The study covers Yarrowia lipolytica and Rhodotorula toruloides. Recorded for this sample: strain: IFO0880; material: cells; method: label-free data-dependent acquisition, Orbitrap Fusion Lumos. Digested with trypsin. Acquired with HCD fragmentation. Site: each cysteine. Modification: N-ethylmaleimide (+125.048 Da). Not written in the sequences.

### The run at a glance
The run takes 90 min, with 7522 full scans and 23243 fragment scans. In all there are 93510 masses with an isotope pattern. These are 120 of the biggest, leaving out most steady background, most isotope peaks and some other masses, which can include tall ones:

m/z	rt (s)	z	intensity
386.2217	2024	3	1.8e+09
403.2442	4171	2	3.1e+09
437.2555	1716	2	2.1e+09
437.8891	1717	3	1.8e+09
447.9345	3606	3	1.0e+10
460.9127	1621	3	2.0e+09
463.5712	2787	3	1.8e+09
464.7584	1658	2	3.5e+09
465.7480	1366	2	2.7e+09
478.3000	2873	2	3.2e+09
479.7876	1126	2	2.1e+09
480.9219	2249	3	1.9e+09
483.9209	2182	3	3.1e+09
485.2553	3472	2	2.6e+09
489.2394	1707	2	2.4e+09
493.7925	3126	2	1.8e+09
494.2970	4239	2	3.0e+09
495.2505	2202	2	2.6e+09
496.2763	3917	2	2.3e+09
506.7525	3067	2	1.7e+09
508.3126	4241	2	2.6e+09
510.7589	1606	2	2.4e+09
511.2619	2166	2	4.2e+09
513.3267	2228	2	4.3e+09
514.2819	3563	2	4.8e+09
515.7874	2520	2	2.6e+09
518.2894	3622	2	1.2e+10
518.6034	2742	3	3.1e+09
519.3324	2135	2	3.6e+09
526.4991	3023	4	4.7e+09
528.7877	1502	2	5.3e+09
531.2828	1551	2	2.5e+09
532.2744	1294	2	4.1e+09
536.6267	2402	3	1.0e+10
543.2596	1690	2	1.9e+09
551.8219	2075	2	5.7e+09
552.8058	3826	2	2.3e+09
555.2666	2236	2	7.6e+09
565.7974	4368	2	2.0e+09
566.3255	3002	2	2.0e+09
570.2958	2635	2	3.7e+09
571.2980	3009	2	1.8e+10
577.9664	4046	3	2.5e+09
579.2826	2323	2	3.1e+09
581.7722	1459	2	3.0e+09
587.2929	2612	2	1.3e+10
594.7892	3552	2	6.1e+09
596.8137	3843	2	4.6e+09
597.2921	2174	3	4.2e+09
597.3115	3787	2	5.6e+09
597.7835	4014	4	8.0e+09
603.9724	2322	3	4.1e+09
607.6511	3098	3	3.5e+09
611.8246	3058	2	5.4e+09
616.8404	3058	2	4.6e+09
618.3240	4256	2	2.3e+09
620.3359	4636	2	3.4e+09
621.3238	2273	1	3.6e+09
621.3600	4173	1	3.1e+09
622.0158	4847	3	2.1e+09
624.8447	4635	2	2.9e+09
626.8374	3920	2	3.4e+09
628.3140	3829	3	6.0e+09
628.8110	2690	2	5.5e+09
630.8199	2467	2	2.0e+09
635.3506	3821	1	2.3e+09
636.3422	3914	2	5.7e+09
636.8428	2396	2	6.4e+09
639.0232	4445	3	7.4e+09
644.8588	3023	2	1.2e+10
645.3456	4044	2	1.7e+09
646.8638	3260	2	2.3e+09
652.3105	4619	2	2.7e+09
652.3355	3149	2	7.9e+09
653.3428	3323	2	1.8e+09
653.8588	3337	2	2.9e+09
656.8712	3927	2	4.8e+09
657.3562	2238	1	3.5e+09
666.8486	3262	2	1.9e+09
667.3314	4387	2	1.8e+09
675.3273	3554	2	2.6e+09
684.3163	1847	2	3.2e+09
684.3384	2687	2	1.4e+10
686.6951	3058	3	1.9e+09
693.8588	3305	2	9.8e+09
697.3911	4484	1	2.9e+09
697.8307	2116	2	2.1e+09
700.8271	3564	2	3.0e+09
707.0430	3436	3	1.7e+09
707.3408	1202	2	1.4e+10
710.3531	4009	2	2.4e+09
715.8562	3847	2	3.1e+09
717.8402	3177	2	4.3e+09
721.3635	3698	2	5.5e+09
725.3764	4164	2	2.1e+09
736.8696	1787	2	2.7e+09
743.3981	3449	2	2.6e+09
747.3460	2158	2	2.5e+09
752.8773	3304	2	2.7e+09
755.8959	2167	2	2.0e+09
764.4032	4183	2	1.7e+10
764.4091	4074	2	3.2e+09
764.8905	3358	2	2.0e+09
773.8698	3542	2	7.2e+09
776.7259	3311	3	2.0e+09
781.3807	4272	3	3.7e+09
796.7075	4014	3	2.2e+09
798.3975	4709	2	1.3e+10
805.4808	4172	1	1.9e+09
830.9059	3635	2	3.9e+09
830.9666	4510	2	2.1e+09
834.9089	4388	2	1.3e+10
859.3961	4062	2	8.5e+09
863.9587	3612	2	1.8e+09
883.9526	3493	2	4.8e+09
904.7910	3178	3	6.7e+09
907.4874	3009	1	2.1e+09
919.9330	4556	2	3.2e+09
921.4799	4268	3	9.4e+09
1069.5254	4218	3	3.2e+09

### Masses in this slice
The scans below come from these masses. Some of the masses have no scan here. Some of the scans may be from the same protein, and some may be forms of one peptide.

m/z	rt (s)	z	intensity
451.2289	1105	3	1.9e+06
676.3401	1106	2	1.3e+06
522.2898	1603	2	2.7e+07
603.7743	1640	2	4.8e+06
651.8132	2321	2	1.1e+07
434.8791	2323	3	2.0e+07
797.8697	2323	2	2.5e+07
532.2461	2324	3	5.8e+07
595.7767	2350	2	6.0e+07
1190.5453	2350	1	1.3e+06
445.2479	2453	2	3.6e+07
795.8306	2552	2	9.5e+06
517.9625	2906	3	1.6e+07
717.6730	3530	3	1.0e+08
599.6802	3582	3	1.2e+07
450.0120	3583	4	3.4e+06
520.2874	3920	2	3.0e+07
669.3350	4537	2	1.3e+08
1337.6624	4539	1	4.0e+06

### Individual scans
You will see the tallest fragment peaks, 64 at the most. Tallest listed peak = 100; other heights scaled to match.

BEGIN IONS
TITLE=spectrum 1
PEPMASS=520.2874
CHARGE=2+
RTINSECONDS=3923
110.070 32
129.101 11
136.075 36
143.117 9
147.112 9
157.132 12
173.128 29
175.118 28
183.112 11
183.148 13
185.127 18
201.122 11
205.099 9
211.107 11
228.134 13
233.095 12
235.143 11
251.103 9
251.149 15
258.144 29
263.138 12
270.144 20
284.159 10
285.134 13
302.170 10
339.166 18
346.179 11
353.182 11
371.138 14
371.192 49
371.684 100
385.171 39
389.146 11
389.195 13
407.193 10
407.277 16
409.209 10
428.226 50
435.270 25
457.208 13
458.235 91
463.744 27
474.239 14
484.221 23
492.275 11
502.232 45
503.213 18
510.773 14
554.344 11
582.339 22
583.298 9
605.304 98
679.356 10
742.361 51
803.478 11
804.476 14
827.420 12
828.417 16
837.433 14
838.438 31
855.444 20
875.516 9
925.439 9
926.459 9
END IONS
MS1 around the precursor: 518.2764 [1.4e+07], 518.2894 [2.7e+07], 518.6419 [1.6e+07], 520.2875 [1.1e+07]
Putative peptide: LALHFDPAR
Match probability: 99%
Runners-up: -
From: NADH-ubiquinone oxidoreductase 20 kDa subunit (AAT19DRAFT_8699, A0A2T0AHZ3)
Marked peaks: 371.684 y6 2+; 605.304 y5; 458.235 y4; 742.361 y6; 428.226 y7 2+; 110.070 immonium H; 175.118 y1; 463.744 y8 2+; 435.270 b4; 582.339 b5; 855.444 y7; 185.127 b2; 407.277 a4; 251.149 int LH; 837.433 y7-H2O; 285.134 int HF; 157.132 a2; 554.344 a5; 679.356 b6-H2O

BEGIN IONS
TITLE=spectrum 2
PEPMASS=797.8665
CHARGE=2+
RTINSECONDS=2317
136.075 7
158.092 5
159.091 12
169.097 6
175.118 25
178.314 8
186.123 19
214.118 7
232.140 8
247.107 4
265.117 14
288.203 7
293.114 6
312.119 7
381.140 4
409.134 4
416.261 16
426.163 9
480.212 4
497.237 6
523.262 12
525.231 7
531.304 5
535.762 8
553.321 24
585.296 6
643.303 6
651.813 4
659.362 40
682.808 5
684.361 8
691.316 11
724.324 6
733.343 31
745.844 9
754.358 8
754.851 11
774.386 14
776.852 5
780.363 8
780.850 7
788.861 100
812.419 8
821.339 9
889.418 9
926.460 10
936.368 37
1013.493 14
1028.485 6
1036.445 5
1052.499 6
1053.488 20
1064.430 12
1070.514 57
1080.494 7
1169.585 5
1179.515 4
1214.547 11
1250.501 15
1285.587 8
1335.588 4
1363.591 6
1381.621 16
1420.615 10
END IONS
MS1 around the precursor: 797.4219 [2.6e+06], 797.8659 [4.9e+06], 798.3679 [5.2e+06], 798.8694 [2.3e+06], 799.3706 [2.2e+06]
Putative peptide: EYAGERDDGAWIGR
Match probability: 99%
Runners-up: -
From: BY PROTMAP: gi|472584205|gb|EMS21811.1| GMP synthase [Rhodosporidium toruloides NP11] gi|647394469|emb|CDR35699.1| RHTO0S01e05160g1_1 [Rhodosporidium toruloides] (FGENESH: predicted gene_10.130, A0A0K3CL65)
Marked peaks: 788.861 precursor-H2O 2+; 659.362 y6; 936.368 b8; 733.343 y13 2+; 175.118 y1; 1250.501 b11; 774.386 y7; 265.117 a2; 1064.430 b10; 523.262 y9 2+; 159.091 immonium W; 1214.547 y11-NH3; 1420.615 b13; 821.339 b7; 889.418 y8; 1285.587 y12-NH3; 232.140 y2; 136.075 immonium Y; 1028.485 y9-NH3; 1363.591 b12; 643.303 y12-NH3 2+; 293.114 b2; 531.304 y4; 158.092 y1-NH3; 651.813 y12 2+; 1335.588 a12

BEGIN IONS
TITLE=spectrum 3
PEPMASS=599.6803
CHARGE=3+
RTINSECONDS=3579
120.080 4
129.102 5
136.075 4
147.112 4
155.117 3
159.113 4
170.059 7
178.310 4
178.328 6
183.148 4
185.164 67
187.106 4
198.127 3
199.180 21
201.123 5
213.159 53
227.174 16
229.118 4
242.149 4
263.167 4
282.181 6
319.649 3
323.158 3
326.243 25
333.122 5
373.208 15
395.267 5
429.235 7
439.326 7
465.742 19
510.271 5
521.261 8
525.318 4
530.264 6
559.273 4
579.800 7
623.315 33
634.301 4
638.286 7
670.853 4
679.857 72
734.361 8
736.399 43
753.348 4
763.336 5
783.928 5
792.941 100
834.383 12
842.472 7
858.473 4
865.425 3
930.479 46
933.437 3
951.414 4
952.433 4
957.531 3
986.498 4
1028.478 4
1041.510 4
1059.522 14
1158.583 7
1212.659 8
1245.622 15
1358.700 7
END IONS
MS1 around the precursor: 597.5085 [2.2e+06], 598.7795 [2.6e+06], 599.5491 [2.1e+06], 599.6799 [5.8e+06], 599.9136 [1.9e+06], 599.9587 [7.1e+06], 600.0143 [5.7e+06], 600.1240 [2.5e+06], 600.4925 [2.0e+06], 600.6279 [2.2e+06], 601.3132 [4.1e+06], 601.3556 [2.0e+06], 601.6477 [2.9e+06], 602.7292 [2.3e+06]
Putative peptide: IVIILSVEPVSHHPEK
Match probability: 99%
Runners-up: -
From: Replication protein A subunit (FGENESH: predicted gene_7.290, A0A0K3CE99)
Marked peaks: 792.941 y14 2+; 679.857 y12 2+; 185.164 a2; 213.159 b2; 930.479 y8; 736.399 y13 2+; 623.315 y11 2+; 326.243 b3; 199.180 int II-CO; 465.742 y8 2+; 227.174 int II; 373.208 y3; 1245.622 y11; 1059.522 y9; 734.361 y6; 521.261 y9-H2O 2+; 439.326 b4; 842.472 y15 2+; 1158.583 y10; 1358.700 y12; 429.235 int LSVE; 579.800 y10 2+; 530.264 y9 2+; 783.928 y14-H2O 2+; 201.123 int LS; 510.271 y4; 129.102 y1-H2O; 1041.510 y9-H2O; 147.112 y1; 229.118 int VE; 670.853 y12-H2O 2+; 187.106 y3 2+

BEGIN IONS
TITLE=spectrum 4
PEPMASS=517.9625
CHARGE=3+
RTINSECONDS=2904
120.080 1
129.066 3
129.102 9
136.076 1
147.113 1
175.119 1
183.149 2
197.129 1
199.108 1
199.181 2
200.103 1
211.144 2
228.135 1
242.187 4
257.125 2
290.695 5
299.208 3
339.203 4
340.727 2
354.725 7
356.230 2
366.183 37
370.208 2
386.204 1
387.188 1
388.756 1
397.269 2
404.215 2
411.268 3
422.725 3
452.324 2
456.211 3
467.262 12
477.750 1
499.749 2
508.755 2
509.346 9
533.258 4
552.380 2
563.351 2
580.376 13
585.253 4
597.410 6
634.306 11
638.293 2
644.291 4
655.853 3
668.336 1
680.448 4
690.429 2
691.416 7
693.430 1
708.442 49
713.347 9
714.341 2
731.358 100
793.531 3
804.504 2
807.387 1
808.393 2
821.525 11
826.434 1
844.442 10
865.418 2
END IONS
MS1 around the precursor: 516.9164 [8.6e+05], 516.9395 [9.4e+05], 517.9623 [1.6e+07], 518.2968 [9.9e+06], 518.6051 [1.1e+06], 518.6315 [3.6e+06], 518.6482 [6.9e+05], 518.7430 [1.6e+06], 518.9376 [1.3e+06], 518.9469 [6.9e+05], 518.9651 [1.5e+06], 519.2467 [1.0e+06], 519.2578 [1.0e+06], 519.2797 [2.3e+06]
Putative peptide: KLPLGAQLPTEQEK
Match probability: 99%
Runners-up: -
From: Coiled-coil domain-containing protein 55 (DUF2040)-domain containing protein (FGENESH: predicted gene_3.530, A0A0K3CBF3)
Marked peaks: 731.358 y6; 708.442 b7; 366.183 y6 2+; 467.262 int PLGAQ; 821.525 b8; 634.306 y5; 844.442 y7; 713.347 y6-H2O; 509.346 b5; 129.102 y1-H2O; 691.416 b7-NH3; 354.725 b7 2+; 290.695 b6 2+; 533.258 y4; 585.253 int PTEQE; 339.203 int QLP; 680.448 a7; 242.187 b2; 129.066 int GA; 793.531 a8; 456.211 int PTEQ; 411.268 b8 2+; 422.725 y7 2+; 655.853 y12 2+; 690.429 b7-H2O; 804.504 b8-NH3; 452.324 b4; 404.215 y3; 183.149 int LP-CO; 563.351 b6-NH3; 211.144 int LP; 370.208 int LGAQ; 257.125 int GAQ; 200.103 int AQ; 199.108 int PT; 387.188 y3-NH3; 147.113 y1; 826.434 y7-H2O; 386.204 y3-H2O; 477.750 y8-H2O 2+

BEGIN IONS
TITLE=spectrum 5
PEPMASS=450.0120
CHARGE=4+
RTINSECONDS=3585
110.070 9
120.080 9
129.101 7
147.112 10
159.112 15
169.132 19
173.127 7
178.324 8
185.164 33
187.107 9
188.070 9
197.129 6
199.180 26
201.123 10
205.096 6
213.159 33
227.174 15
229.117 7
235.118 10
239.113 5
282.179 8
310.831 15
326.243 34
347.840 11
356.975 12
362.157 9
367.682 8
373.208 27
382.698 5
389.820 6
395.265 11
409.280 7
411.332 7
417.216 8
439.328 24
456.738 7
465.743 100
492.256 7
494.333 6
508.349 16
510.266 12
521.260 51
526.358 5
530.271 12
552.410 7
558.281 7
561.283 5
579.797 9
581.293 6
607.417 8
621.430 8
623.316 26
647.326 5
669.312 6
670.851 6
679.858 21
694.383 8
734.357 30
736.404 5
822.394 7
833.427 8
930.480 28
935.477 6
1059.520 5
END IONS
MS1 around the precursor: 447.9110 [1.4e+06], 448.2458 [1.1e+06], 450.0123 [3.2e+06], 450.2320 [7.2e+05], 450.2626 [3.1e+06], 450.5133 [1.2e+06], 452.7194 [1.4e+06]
The same neutral mass as scan 3, at another charge and at about the same time. The peaks in common include that scan's y6, y8, y8 2+, y9, y10 2+, y11 2+, y12 2+ and y13 2+.
Putative peptide: IVIILSVEPVSHHPEK
Match probability: 99%
Runners-up: -
From: Replication protein A subunit (FGENESH: predicted gene_7.290, A0A0K3CE99)
Marked peaks: 465.743 y8 2+; 521.260 y9-H2O 2+; 326.243 b3; 213.159 b2; 185.164 a2; 734.357 y6; 930.480 y8; 373.208 y3; 623.316 y11 2+; 199.180 int II-CO; 439.328 b4; 679.858 y12 2+; 169.132 int PV-CO; 227.174 int II; 310.831 y8 3+; 510.266 y4; 147.112 y1; 201.123 int LS; 235.118 int HP; 187.107 y3 2+; 362.157 int SHH; 579.797 y10 2+; 110.070 immonium H; 621.430 b6-H2O; 417.216 y7 2+; 833.427 y7; 367.682 y6 2+; 492.256 y4-H2O; 558.281 int PVSHH; 173.127 int LS-CO; 456.738 y8-H2O 2+; 129.101 y1-H2O; 229.117 int VE; 552.410 b5; 411.332 a4; 670.851 y12-H2O 2+; 197.129 int PV; 736.404 y13 2+; 647.326 y5; 1059.520 y9

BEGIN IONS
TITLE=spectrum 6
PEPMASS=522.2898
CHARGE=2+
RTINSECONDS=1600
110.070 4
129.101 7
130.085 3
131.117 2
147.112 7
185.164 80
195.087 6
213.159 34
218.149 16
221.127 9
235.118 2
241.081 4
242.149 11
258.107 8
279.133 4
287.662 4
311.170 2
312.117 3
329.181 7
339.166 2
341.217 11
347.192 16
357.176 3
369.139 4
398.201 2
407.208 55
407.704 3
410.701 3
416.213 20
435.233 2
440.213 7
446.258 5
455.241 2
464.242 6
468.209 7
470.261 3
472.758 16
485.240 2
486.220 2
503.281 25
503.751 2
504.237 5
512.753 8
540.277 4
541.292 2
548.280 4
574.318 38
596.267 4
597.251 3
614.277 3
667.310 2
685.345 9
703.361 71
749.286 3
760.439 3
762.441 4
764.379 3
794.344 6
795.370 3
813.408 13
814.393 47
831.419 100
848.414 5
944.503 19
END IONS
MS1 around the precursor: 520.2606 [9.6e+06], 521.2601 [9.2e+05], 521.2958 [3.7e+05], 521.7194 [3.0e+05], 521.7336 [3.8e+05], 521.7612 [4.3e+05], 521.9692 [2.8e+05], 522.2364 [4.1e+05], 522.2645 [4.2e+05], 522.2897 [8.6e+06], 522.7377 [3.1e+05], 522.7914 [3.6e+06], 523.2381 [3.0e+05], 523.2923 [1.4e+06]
Putative peptide: VLQEAGVEAK
Match probability: 99%
Runners-up: -
From: Alpha/Beta hydrolase fold (FGENESH: predicted gene_9.254, A0A0K3CK31)
Marked peaks: 831.419 y8; 185.164 a2; 703.361 y7; 407.208 y8-H2O 2+; 814.393 y8-NH3; 574.318 y6; 213.159 b2; 503.281 y5; 416.213 y8 2+; 944.503 y9; 472.758 y9 2+; 218.149 y2; 347.192 y3; 813.408 y8-H2O; 341.217 b3; 242.149 int LQ; 685.345 y7-H2O; 258.107 int QE; 329.181 y3-H2O; 129.101 y1-H2O; 147.112 y1; 464.242 y9-NH3 2+; 446.258 y4; 287.662 y6 2+; 470.261 b4; 357.176 int EAGV; 407.704 y8-NH3 2+; 130.085 y1-NH3; 541.292 b5

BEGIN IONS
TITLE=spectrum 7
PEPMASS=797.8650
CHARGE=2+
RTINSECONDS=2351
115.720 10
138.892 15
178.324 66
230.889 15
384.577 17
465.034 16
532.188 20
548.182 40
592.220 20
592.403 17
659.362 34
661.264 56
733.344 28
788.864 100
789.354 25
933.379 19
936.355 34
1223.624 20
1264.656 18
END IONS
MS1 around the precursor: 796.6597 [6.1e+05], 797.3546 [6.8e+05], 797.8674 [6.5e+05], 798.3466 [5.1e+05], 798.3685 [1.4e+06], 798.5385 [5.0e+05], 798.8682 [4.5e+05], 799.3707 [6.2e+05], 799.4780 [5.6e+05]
The same precursor as scan 2. The peaks in common include scan 2's b8, y6 and y13 2+.
Putative peptide: EYAGERDDGAWIGR
Match probability: 60%
Runners-up: -
From: BY PROTMAP: gi|472584205|gb|EMS21811.1| GMP synthase [Rhodosporidium toruloides NP11] gi|647394469|emb|CDR35699.1| RHTO0S01e05160g1_1 [Rhodosporidium toruloides] (FGENESH: predicted gene_10.130, A0A0K3CL65), if the peptide is right
Marked peaks: 788.864 precursor-H2O 2+; 659.362 y6; 936.355 b8; 733.344 y13 2+; 789.354 precursor-NH3 2+

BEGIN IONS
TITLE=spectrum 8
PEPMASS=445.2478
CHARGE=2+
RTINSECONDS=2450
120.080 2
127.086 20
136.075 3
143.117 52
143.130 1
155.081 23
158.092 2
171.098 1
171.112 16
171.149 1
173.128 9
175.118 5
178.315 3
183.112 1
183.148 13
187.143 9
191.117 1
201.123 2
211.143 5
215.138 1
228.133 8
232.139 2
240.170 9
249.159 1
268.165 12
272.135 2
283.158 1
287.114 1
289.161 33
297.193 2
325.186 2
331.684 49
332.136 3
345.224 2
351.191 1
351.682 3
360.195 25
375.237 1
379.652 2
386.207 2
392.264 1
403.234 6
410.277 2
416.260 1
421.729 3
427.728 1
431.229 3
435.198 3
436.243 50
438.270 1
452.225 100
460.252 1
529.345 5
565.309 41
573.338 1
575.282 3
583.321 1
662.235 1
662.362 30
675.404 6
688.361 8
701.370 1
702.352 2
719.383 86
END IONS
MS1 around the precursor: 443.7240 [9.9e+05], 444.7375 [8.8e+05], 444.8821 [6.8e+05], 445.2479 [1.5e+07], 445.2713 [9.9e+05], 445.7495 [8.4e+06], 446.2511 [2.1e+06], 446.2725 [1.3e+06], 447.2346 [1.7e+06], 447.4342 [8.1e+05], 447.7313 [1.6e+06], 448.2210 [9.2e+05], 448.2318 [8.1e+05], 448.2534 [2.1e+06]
Putative peptide: GLGPIYGGR
Match probability: 99%
Runners-up: -
From: Quinate transporter (AAT19DRAFT_13727, A0A2T0ACF5)
Marked peaks: 452.225 y4; 719.383 y7; 143.117 a2; 436.243 precursor-H2O 2+; 331.684 y6 2+; 565.309 y5; 289.161 y3; 662.362 y6; 360.195 y7 2+; 155.081 int GP; 127.086 int GP-CO; 171.112 b2; 183.148 int PI-CO; 268.165 int LGP; 228.133 b3; 211.143 int PI; 175.118 y1; 351.682 y7-NH3 2+; 435.198 y4-NH3; 136.075 immonium Y; 431.229 int GPIY; 410.277 a5; 158.092 y1-NH3; 702.352 y7-NH3; 232.139 y2; 325.186 b4; 272.135 y3-NH3; 297.193 a4; 438.270 b5; 283.158 y5 2+; 583.321 b6-H2O

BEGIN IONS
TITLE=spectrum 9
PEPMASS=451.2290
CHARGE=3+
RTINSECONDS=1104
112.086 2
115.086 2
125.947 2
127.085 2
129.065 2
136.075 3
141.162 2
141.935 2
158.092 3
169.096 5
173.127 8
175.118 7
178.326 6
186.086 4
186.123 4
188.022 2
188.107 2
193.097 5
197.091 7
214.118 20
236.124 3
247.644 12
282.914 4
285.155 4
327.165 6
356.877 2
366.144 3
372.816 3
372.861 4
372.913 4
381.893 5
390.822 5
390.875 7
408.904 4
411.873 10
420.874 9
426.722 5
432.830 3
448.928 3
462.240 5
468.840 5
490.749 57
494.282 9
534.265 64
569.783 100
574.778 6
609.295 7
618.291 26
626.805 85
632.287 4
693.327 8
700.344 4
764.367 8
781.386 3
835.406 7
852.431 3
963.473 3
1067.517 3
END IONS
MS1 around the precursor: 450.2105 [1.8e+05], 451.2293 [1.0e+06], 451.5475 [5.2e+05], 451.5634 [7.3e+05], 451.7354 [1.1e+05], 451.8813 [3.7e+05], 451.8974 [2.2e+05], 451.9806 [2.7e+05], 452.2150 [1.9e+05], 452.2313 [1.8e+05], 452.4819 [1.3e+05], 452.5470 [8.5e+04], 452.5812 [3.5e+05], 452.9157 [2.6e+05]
Putative peptide: VNASGAAATDRYR
Match probability: 99%
Runners-up: -
From: Replication protein A subunit (FGENESH: predicted gene_7.290, A0A0K3CE99)
Marked peaks: 569.783 y11 2+; 626.805 y12 2+; 534.265 y10 2+; 490.749 y9 2+; 618.291 y12-NH3 2+; 214.118 b2; 247.644 y3 2+; 494.282 y3; 693.327 y5-NH3; 764.367 y6-NH3; 175.118 y1; 197.091 b2-NH3; 835.406 y7-NH3; 462.240 y8 2+; 426.722 y7 2+; 285.155 b3; 186.123 a2; 186.086 int NA; 1067.517 y10; 158.092 y1-NH3; 781.386 y6; 963.473 y9-NH3; 136.075 immonium Y; 852.431 y7; 112.086 immonium R-NH3; 129.065 int GA

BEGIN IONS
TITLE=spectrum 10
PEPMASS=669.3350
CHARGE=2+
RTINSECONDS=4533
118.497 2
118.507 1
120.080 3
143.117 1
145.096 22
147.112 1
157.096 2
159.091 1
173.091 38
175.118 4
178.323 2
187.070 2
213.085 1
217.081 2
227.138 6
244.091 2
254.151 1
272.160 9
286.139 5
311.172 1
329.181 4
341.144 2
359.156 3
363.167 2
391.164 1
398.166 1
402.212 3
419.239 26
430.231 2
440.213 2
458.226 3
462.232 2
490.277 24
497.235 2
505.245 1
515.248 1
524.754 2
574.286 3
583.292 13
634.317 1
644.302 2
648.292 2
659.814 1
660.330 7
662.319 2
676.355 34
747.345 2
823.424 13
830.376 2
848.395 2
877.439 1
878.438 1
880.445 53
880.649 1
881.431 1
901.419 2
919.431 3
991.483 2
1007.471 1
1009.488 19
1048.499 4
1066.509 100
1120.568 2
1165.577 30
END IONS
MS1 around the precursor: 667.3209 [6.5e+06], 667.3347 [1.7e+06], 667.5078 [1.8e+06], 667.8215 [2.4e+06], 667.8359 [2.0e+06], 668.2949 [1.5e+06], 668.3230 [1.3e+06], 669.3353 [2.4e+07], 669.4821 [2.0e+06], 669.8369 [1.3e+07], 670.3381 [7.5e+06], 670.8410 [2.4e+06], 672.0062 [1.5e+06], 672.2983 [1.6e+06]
Putative peptide: TAVGEGFWAPFR
Match probability: 99%
Runners-up: -
From: Quinate transporter (AAT19DRAFT_13727, A0A2T0ACF5)
Marked peaks: 1066.509 y9; 880.445 y7; 173.091 b2; 676.355 y5; 1165.577 y10; 419.239 y3; 490.277 y4; 145.096 a2; 1009.488 y8; 823.424 y6; 583.292 y10 2+; 272.160 b3; 660.330 precursor-H2O 2+; 286.139 int VGE; 175.118 y1; 1048.499 y9-H2O; 329.181 b4; 574.286 y10-H2O 2+; 919.431 b9; 402.212 y3-NH3; 458.226 b5; 120.080 immonium F; 157.096 int VG; 187.070 int GE; 644.302 b7-H2O; 440.213 b5-H2O; 430.231 a5; 901.419 b9-H2O; 497.235 b6-H2O; 244.091 int GEG; 848.395 b8; 991.483 y8-H2O; 524.754 y9-H2O 2+; 662.319 b7; 830.376 b8-H2O; 311.172 b4-H2O; 515.248 b6; 159.091 immonium W; 634.317 a7; 391.164 int GEGF; 505.245 y8 2+; 254.151 b3-H2O

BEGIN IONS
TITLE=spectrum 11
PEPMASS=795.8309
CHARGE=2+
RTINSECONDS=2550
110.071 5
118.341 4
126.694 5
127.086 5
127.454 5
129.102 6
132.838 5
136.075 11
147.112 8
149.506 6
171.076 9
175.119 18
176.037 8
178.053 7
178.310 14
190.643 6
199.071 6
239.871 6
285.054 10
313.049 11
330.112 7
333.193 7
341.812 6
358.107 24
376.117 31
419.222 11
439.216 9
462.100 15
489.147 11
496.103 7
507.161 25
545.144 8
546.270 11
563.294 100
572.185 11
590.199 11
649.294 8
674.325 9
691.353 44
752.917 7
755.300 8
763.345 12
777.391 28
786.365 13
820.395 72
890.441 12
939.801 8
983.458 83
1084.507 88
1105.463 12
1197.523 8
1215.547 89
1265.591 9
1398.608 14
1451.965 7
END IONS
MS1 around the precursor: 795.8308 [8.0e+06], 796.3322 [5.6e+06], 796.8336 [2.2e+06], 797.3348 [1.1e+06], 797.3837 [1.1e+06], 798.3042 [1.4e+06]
Putative peptide: CEM(+15.99)TYEQPQYR isolated at M+2
Match probability: 90%
Runners-up: -
From: Replication protein A subunit (FGENESH: predicted gene_7.290, A0A0K3CE99)
Marked peaks: 563.294 y4; 1084.507 y8; 983.458 y7; 820.395 y6; 691.353 y5; 358.107 b2; 175.119 y1; 136.075 immonium Y; 546.270 y4-NH3; 674.325 y5-NH3; 330.112 a2

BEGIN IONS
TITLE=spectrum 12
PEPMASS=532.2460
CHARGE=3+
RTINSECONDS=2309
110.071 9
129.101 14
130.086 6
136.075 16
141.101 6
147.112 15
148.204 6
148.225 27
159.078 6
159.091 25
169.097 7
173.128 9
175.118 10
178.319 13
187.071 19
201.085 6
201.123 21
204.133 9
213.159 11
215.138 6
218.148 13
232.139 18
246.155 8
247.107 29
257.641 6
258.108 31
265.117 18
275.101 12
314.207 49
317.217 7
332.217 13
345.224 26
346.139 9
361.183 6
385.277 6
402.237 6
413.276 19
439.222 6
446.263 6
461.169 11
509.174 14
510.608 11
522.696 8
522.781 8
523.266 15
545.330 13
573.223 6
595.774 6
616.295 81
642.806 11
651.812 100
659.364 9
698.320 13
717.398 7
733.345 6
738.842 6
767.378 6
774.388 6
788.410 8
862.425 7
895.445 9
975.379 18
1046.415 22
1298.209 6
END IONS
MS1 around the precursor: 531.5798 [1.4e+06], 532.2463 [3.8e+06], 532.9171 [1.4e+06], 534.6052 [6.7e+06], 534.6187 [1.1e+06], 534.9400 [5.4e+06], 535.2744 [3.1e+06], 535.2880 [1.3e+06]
The same neutral mass as scan 2, at another charge and at about the same time. The peaks in common include that scan's y1, y2, y6, y7, y9 2+, y12 2+ and y13 2+.
Putative peptide: EYAGERDDGAWIGR
Match probability: 99%
Runners-up: -
From: BY PROTMAP: gi|472584205|gb|EMS21811.1| GMP synthase [Rhodosporidium toruloides NP11] gi|647394469|emb|CDR35699.1| RHTO0S01e05160g1_1 [Rhodosporidium toruloides] (FGENESH: predicted gene_10.130, A0A0K3CL65)
Marked peaks: 651.812 y12 2+; 616.295 y11 2+; 258.108 int AGE; 345.224 y3; 159.091 immonium W; 1046.415 b10-H2O; 187.071 int GE; 975.379 b9-H2O; 232.139 y2; 265.117 a2; 136.075 immonium Y; 523.266 y9 2+; 275.101 b2-H2O; 642.806 y12-H2O 2+; 175.118 y1; 659.364 y6; 346.139 b3-H2O; 257.641 y4-NH3 2+; 774.388 y7; 733.345 y13 2+; 159.078 int GE-CO

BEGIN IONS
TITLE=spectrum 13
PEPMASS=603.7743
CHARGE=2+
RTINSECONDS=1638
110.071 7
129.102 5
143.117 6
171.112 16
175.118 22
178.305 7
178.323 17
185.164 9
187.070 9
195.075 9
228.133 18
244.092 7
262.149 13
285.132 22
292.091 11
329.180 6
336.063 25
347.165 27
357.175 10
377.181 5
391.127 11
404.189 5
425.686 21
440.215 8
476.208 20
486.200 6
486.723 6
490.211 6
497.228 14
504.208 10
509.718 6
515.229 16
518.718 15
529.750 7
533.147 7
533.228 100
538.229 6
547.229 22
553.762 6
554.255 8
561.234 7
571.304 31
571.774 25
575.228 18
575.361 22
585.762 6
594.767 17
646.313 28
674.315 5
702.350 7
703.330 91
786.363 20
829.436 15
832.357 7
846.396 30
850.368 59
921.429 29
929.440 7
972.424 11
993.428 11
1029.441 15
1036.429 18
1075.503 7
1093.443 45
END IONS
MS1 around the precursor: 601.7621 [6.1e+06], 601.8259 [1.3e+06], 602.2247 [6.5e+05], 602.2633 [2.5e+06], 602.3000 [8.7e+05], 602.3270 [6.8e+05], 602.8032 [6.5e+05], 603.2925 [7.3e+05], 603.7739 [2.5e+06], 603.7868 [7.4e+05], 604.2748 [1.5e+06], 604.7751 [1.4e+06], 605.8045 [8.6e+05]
Putative peptide: LGGEM(+15.99)GLGEGDR
Match probability: 99%
Runners-up: -
From: type I protein arginine methyltransferase (FGENESH: predicted gene_11.285, A0A0K3CLV8)
Marked peaks: 533.228 y5; 703.330 y7; 850.368 y8; 1093.443 y11; 646.313 y6; 347.165 y3; 571.774 precursor-CH4SO 2+; 175.118 y1; 547.229 y11 2+; 425.686 y8 2+; 476.208 y4; 786.363 y8-CH4SO; 228.133 b3; 1036.429 y10; 594.767 precursor-H2O 2+; 171.112 b2; 515.229 y11-CH4SO 2+; 518.718 y10 2+; 391.127 int GGEM(+15.99); 504.208 b5; 357.175 b4; 187.070 int GE; 832.357 y8-H2O; 244.092 int GGE; 561.234 b6; 486.723 y10-CH4SO 2+; 538.229 y11-H2O 2+; 509.718 y10-H2O 2+; 490.211 y9 2+; 143.117 a2; 329.180 a4; 486.200 b5-H2O; 674.315 b7

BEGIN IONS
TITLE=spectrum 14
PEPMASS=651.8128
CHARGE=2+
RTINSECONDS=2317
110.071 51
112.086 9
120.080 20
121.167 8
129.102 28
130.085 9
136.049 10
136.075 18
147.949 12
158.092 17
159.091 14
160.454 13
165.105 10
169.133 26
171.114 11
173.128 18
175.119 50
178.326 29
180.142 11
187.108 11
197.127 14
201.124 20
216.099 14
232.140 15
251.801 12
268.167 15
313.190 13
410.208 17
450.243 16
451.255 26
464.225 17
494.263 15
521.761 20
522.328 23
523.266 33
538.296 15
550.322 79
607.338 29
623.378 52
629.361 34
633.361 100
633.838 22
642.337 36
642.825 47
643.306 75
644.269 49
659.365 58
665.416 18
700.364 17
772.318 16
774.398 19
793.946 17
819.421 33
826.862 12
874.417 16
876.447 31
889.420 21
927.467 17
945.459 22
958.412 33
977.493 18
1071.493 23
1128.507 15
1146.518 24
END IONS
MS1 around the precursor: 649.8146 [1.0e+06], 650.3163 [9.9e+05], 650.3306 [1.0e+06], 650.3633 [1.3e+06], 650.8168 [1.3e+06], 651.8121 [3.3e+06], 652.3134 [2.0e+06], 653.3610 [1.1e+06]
Against scan 12, the neutral mass is about 292.11 Da lighter. Recurring here: scan 12's y1, y2, y6, y7 and y9 2+.
Putative peptide: AGERDDGAWIGR
Match probability: 99%
Runners-up: -
From: BY PROTMAP: gi|472584205|gb|EMS21811.1| GMP synthase [Rhodosporidium toruloides NP11] gi|647394469|emb|CDR35699.1| RHTO0S01e05160g1_1 [Rhodosporidium toruloides] (FGENESH: predicted gene_10.130, A0A0K3CL65)
Marked peaks: 643.306 precursor-NH3 2+; 659.365 y6; 175.119 y1; 644.269 b6; 642.337 y6-NH3; 523.266 y9 2+; 958.412 b9; 1071.493 b10; 889.420 y8; 774.398 y7; 158.092 y1-NH3; 772.318 b8; 232.140 y2; 1128.507 b11; 159.091 immonium W; 112.086 immonium R-NH3

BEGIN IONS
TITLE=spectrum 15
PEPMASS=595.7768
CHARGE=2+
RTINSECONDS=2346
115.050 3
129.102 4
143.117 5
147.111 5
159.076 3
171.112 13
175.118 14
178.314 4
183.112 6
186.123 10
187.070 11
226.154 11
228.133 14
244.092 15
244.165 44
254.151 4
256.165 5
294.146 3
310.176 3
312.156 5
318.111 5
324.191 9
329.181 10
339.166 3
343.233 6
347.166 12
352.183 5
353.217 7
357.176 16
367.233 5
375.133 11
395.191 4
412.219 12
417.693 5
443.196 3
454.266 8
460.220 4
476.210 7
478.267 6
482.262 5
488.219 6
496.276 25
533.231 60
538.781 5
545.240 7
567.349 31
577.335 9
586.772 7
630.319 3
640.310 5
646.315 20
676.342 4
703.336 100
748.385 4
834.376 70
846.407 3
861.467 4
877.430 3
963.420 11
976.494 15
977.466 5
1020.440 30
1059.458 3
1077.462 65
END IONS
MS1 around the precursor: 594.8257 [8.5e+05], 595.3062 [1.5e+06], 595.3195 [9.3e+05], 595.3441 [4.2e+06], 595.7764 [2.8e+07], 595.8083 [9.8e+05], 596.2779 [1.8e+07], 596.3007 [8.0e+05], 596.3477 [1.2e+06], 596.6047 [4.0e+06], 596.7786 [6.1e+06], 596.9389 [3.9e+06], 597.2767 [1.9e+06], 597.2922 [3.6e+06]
Compared with scan 13, the neutral mass is about 16.00 Da lighter. Shared peaks include scan 13's b3, b4, y1, y3, y4, y5, y6 and y7. Moved by the same mass, divided by the ion's charge: scan 13's b5 to 488.219, b6 to 545.240, y8 to 834.376, y8 2+ to 417.693, y10 to 1020.440.
Putative peptide: LGGEMGLGEGDR
Match probability: 99%
Runners-up: -
From: type I protein arginine methyltransferase (FGENESH: predicted gene_11.285, A0A0K3CLV8)
Marked peaks: 703.336 y7; 834.376 y8; 1077.462 y11; 533.231 y5; 1020.440 y10; 646.315 y6; 357.176 b4; 244.092 int GGE; 175.118 y1; 228.133 b3; 171.112 b2; 347.166 y3; 187.070 int GE; 963.420 y9; 375.133 int GGEM; 329.181 a4; 586.772 precursor-H2O 2+; 476.210 y4; 545.240 b6; 488.219 b5; 143.117 a2; 318.111 int GEM; 640.310 b7-H2O; 417.693 y8 2+; 460.220 a5; 339.166 b4-H2O; 159.076 int GE-CO; 115.050 int GG; 1059.458 y11-H2O

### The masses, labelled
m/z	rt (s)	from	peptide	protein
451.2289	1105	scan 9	VNASGAAATDRYR	Replication protein A subunit (A0A0K3CE99)
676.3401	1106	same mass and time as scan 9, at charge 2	VNASGAAATDRYR	Replication protein A subunit (A0A0K3CE99)
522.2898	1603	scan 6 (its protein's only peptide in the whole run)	VLQEAGVEAK	Alpha/Beta hydrolase fold (A0A0K3CK31) (rests on one peptide)
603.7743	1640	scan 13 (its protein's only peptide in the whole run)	LGGEM(+15.99)GLGEGDR	type I protein arginine methyltransferase (A0A0K3CLV8) (rests on one peptide)
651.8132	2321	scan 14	AGERDDGAWIGR	BY PROTMAP: gi|472584205|gb|EMS21811.1| GMP synthase [Rhodosporidium toruloides NP11] gi|647394469|emb|CDR35699.1| RHTO0S01e05160g1_1 [Rhodosporidium toruloides] (A0A0K3CL65)
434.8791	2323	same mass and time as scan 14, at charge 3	AGERDDGAWIGR	BY PROTMAP: gi|472584205|gb|EMS21811.1| GMP synthase [Rhodosporidium toruloides NP11] gi|647394469|emb|CDR35699.1| RHTO0S01e05160g1_1 [Rhodosporidium toruloides] (A0A0K3CL65)
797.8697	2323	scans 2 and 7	EYAGERDDGAWIGR	BY PROTMAP: gi|472584205|gb|EMS21811.1| GMP synthase [Rhodosporidium toruloides NP11] gi|647394469|emb|CDR35699.1| RHTO0S01e05160g1_1 [Rhodosporidium toruloides] (A0A0K3CL65)
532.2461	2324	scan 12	EYAGERDDGAWIGR	BY PROTMAP: gi|472584205|gb|EMS21811.1| GMP synthase [Rhodosporidium toruloides NP11] gi|647394469|emb|CDR35699.1| RHTO0S01e05160g1_1 [Rhodosporidium toruloides] (A0A0K3CL65)
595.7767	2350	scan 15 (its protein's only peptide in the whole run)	LGGEMGLGEGDR	type I protein arginine methyltransferase (A0A0K3CLV8) (rests on one peptide)
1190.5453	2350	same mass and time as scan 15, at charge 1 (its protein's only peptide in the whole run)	LGGEMGLGEGDR	type I protein arginine methyltransferase (A0A0K3CLV8) (rests on one peptide)
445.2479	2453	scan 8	GLGPIYGGR	Quinate transporter (A0A2T0ACF5)
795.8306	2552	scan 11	CEM(+15.99)TYEQPQYR isolated at M+2	Replication protein A subunit (A0A0K3CE99)
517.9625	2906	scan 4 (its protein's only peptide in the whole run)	KLPLGAQLPTEQEK	Coiled-coil domain-containing protein 55 (DUF2040)-domain containing protein (A0A0K3CBF3) (rests on one peptide)
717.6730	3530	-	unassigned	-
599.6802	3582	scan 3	IVIILSVEPVSHHPEK	Replication protein A subunit (A0A0K3CE99)
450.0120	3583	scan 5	IVIILSVEPVSHHPEK	Replication protein A subunit (A0A0K3CE99)
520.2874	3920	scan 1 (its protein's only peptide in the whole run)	LALHFDPAR	NADH-ubiquinone oxidoreductase 20 kDa subunit (A0A2T0AHZ3) (rests on one peptide)
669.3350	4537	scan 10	TAVGEGFWAPFR	Quinate transporter (A0A2T0ACF5)
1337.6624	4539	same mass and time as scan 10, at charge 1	TAVGEGFWAPFR	Quinate transporter (A0A2T0ACF5)

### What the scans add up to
- Scans 2, 12 and 14: 2 peptides of BY PROTMAP: gi|472584205|gb|EMS21811.1| GMP synthase [Rhodosporidium toruloides NP11] gi|647394469|emb|CDR35699.1| RHTO0S01e05160g1_1 [Rhodosporidium toruloides] (FGENESH: predicted gene_10.130, A0A0K3CL65). These scans cover residues 271-284 of its 292 residues. Scan 7 may belong here too.
- Scans 3, 5, 9 and 11: 3 peptides of Replication protein A subunit (FGENESH: predicted gene_7.290, A0A0K3CE99). These scans cover residues 33-45, 95-110 and 510-520 of its 620 residues.
- Scans 8 and 10: 2 peptides of Quinate transporter (AAT19DRAFT_13727, A0A2T0ACF5). These scans cover residues 123-131 and 265-276 of its 546 residues.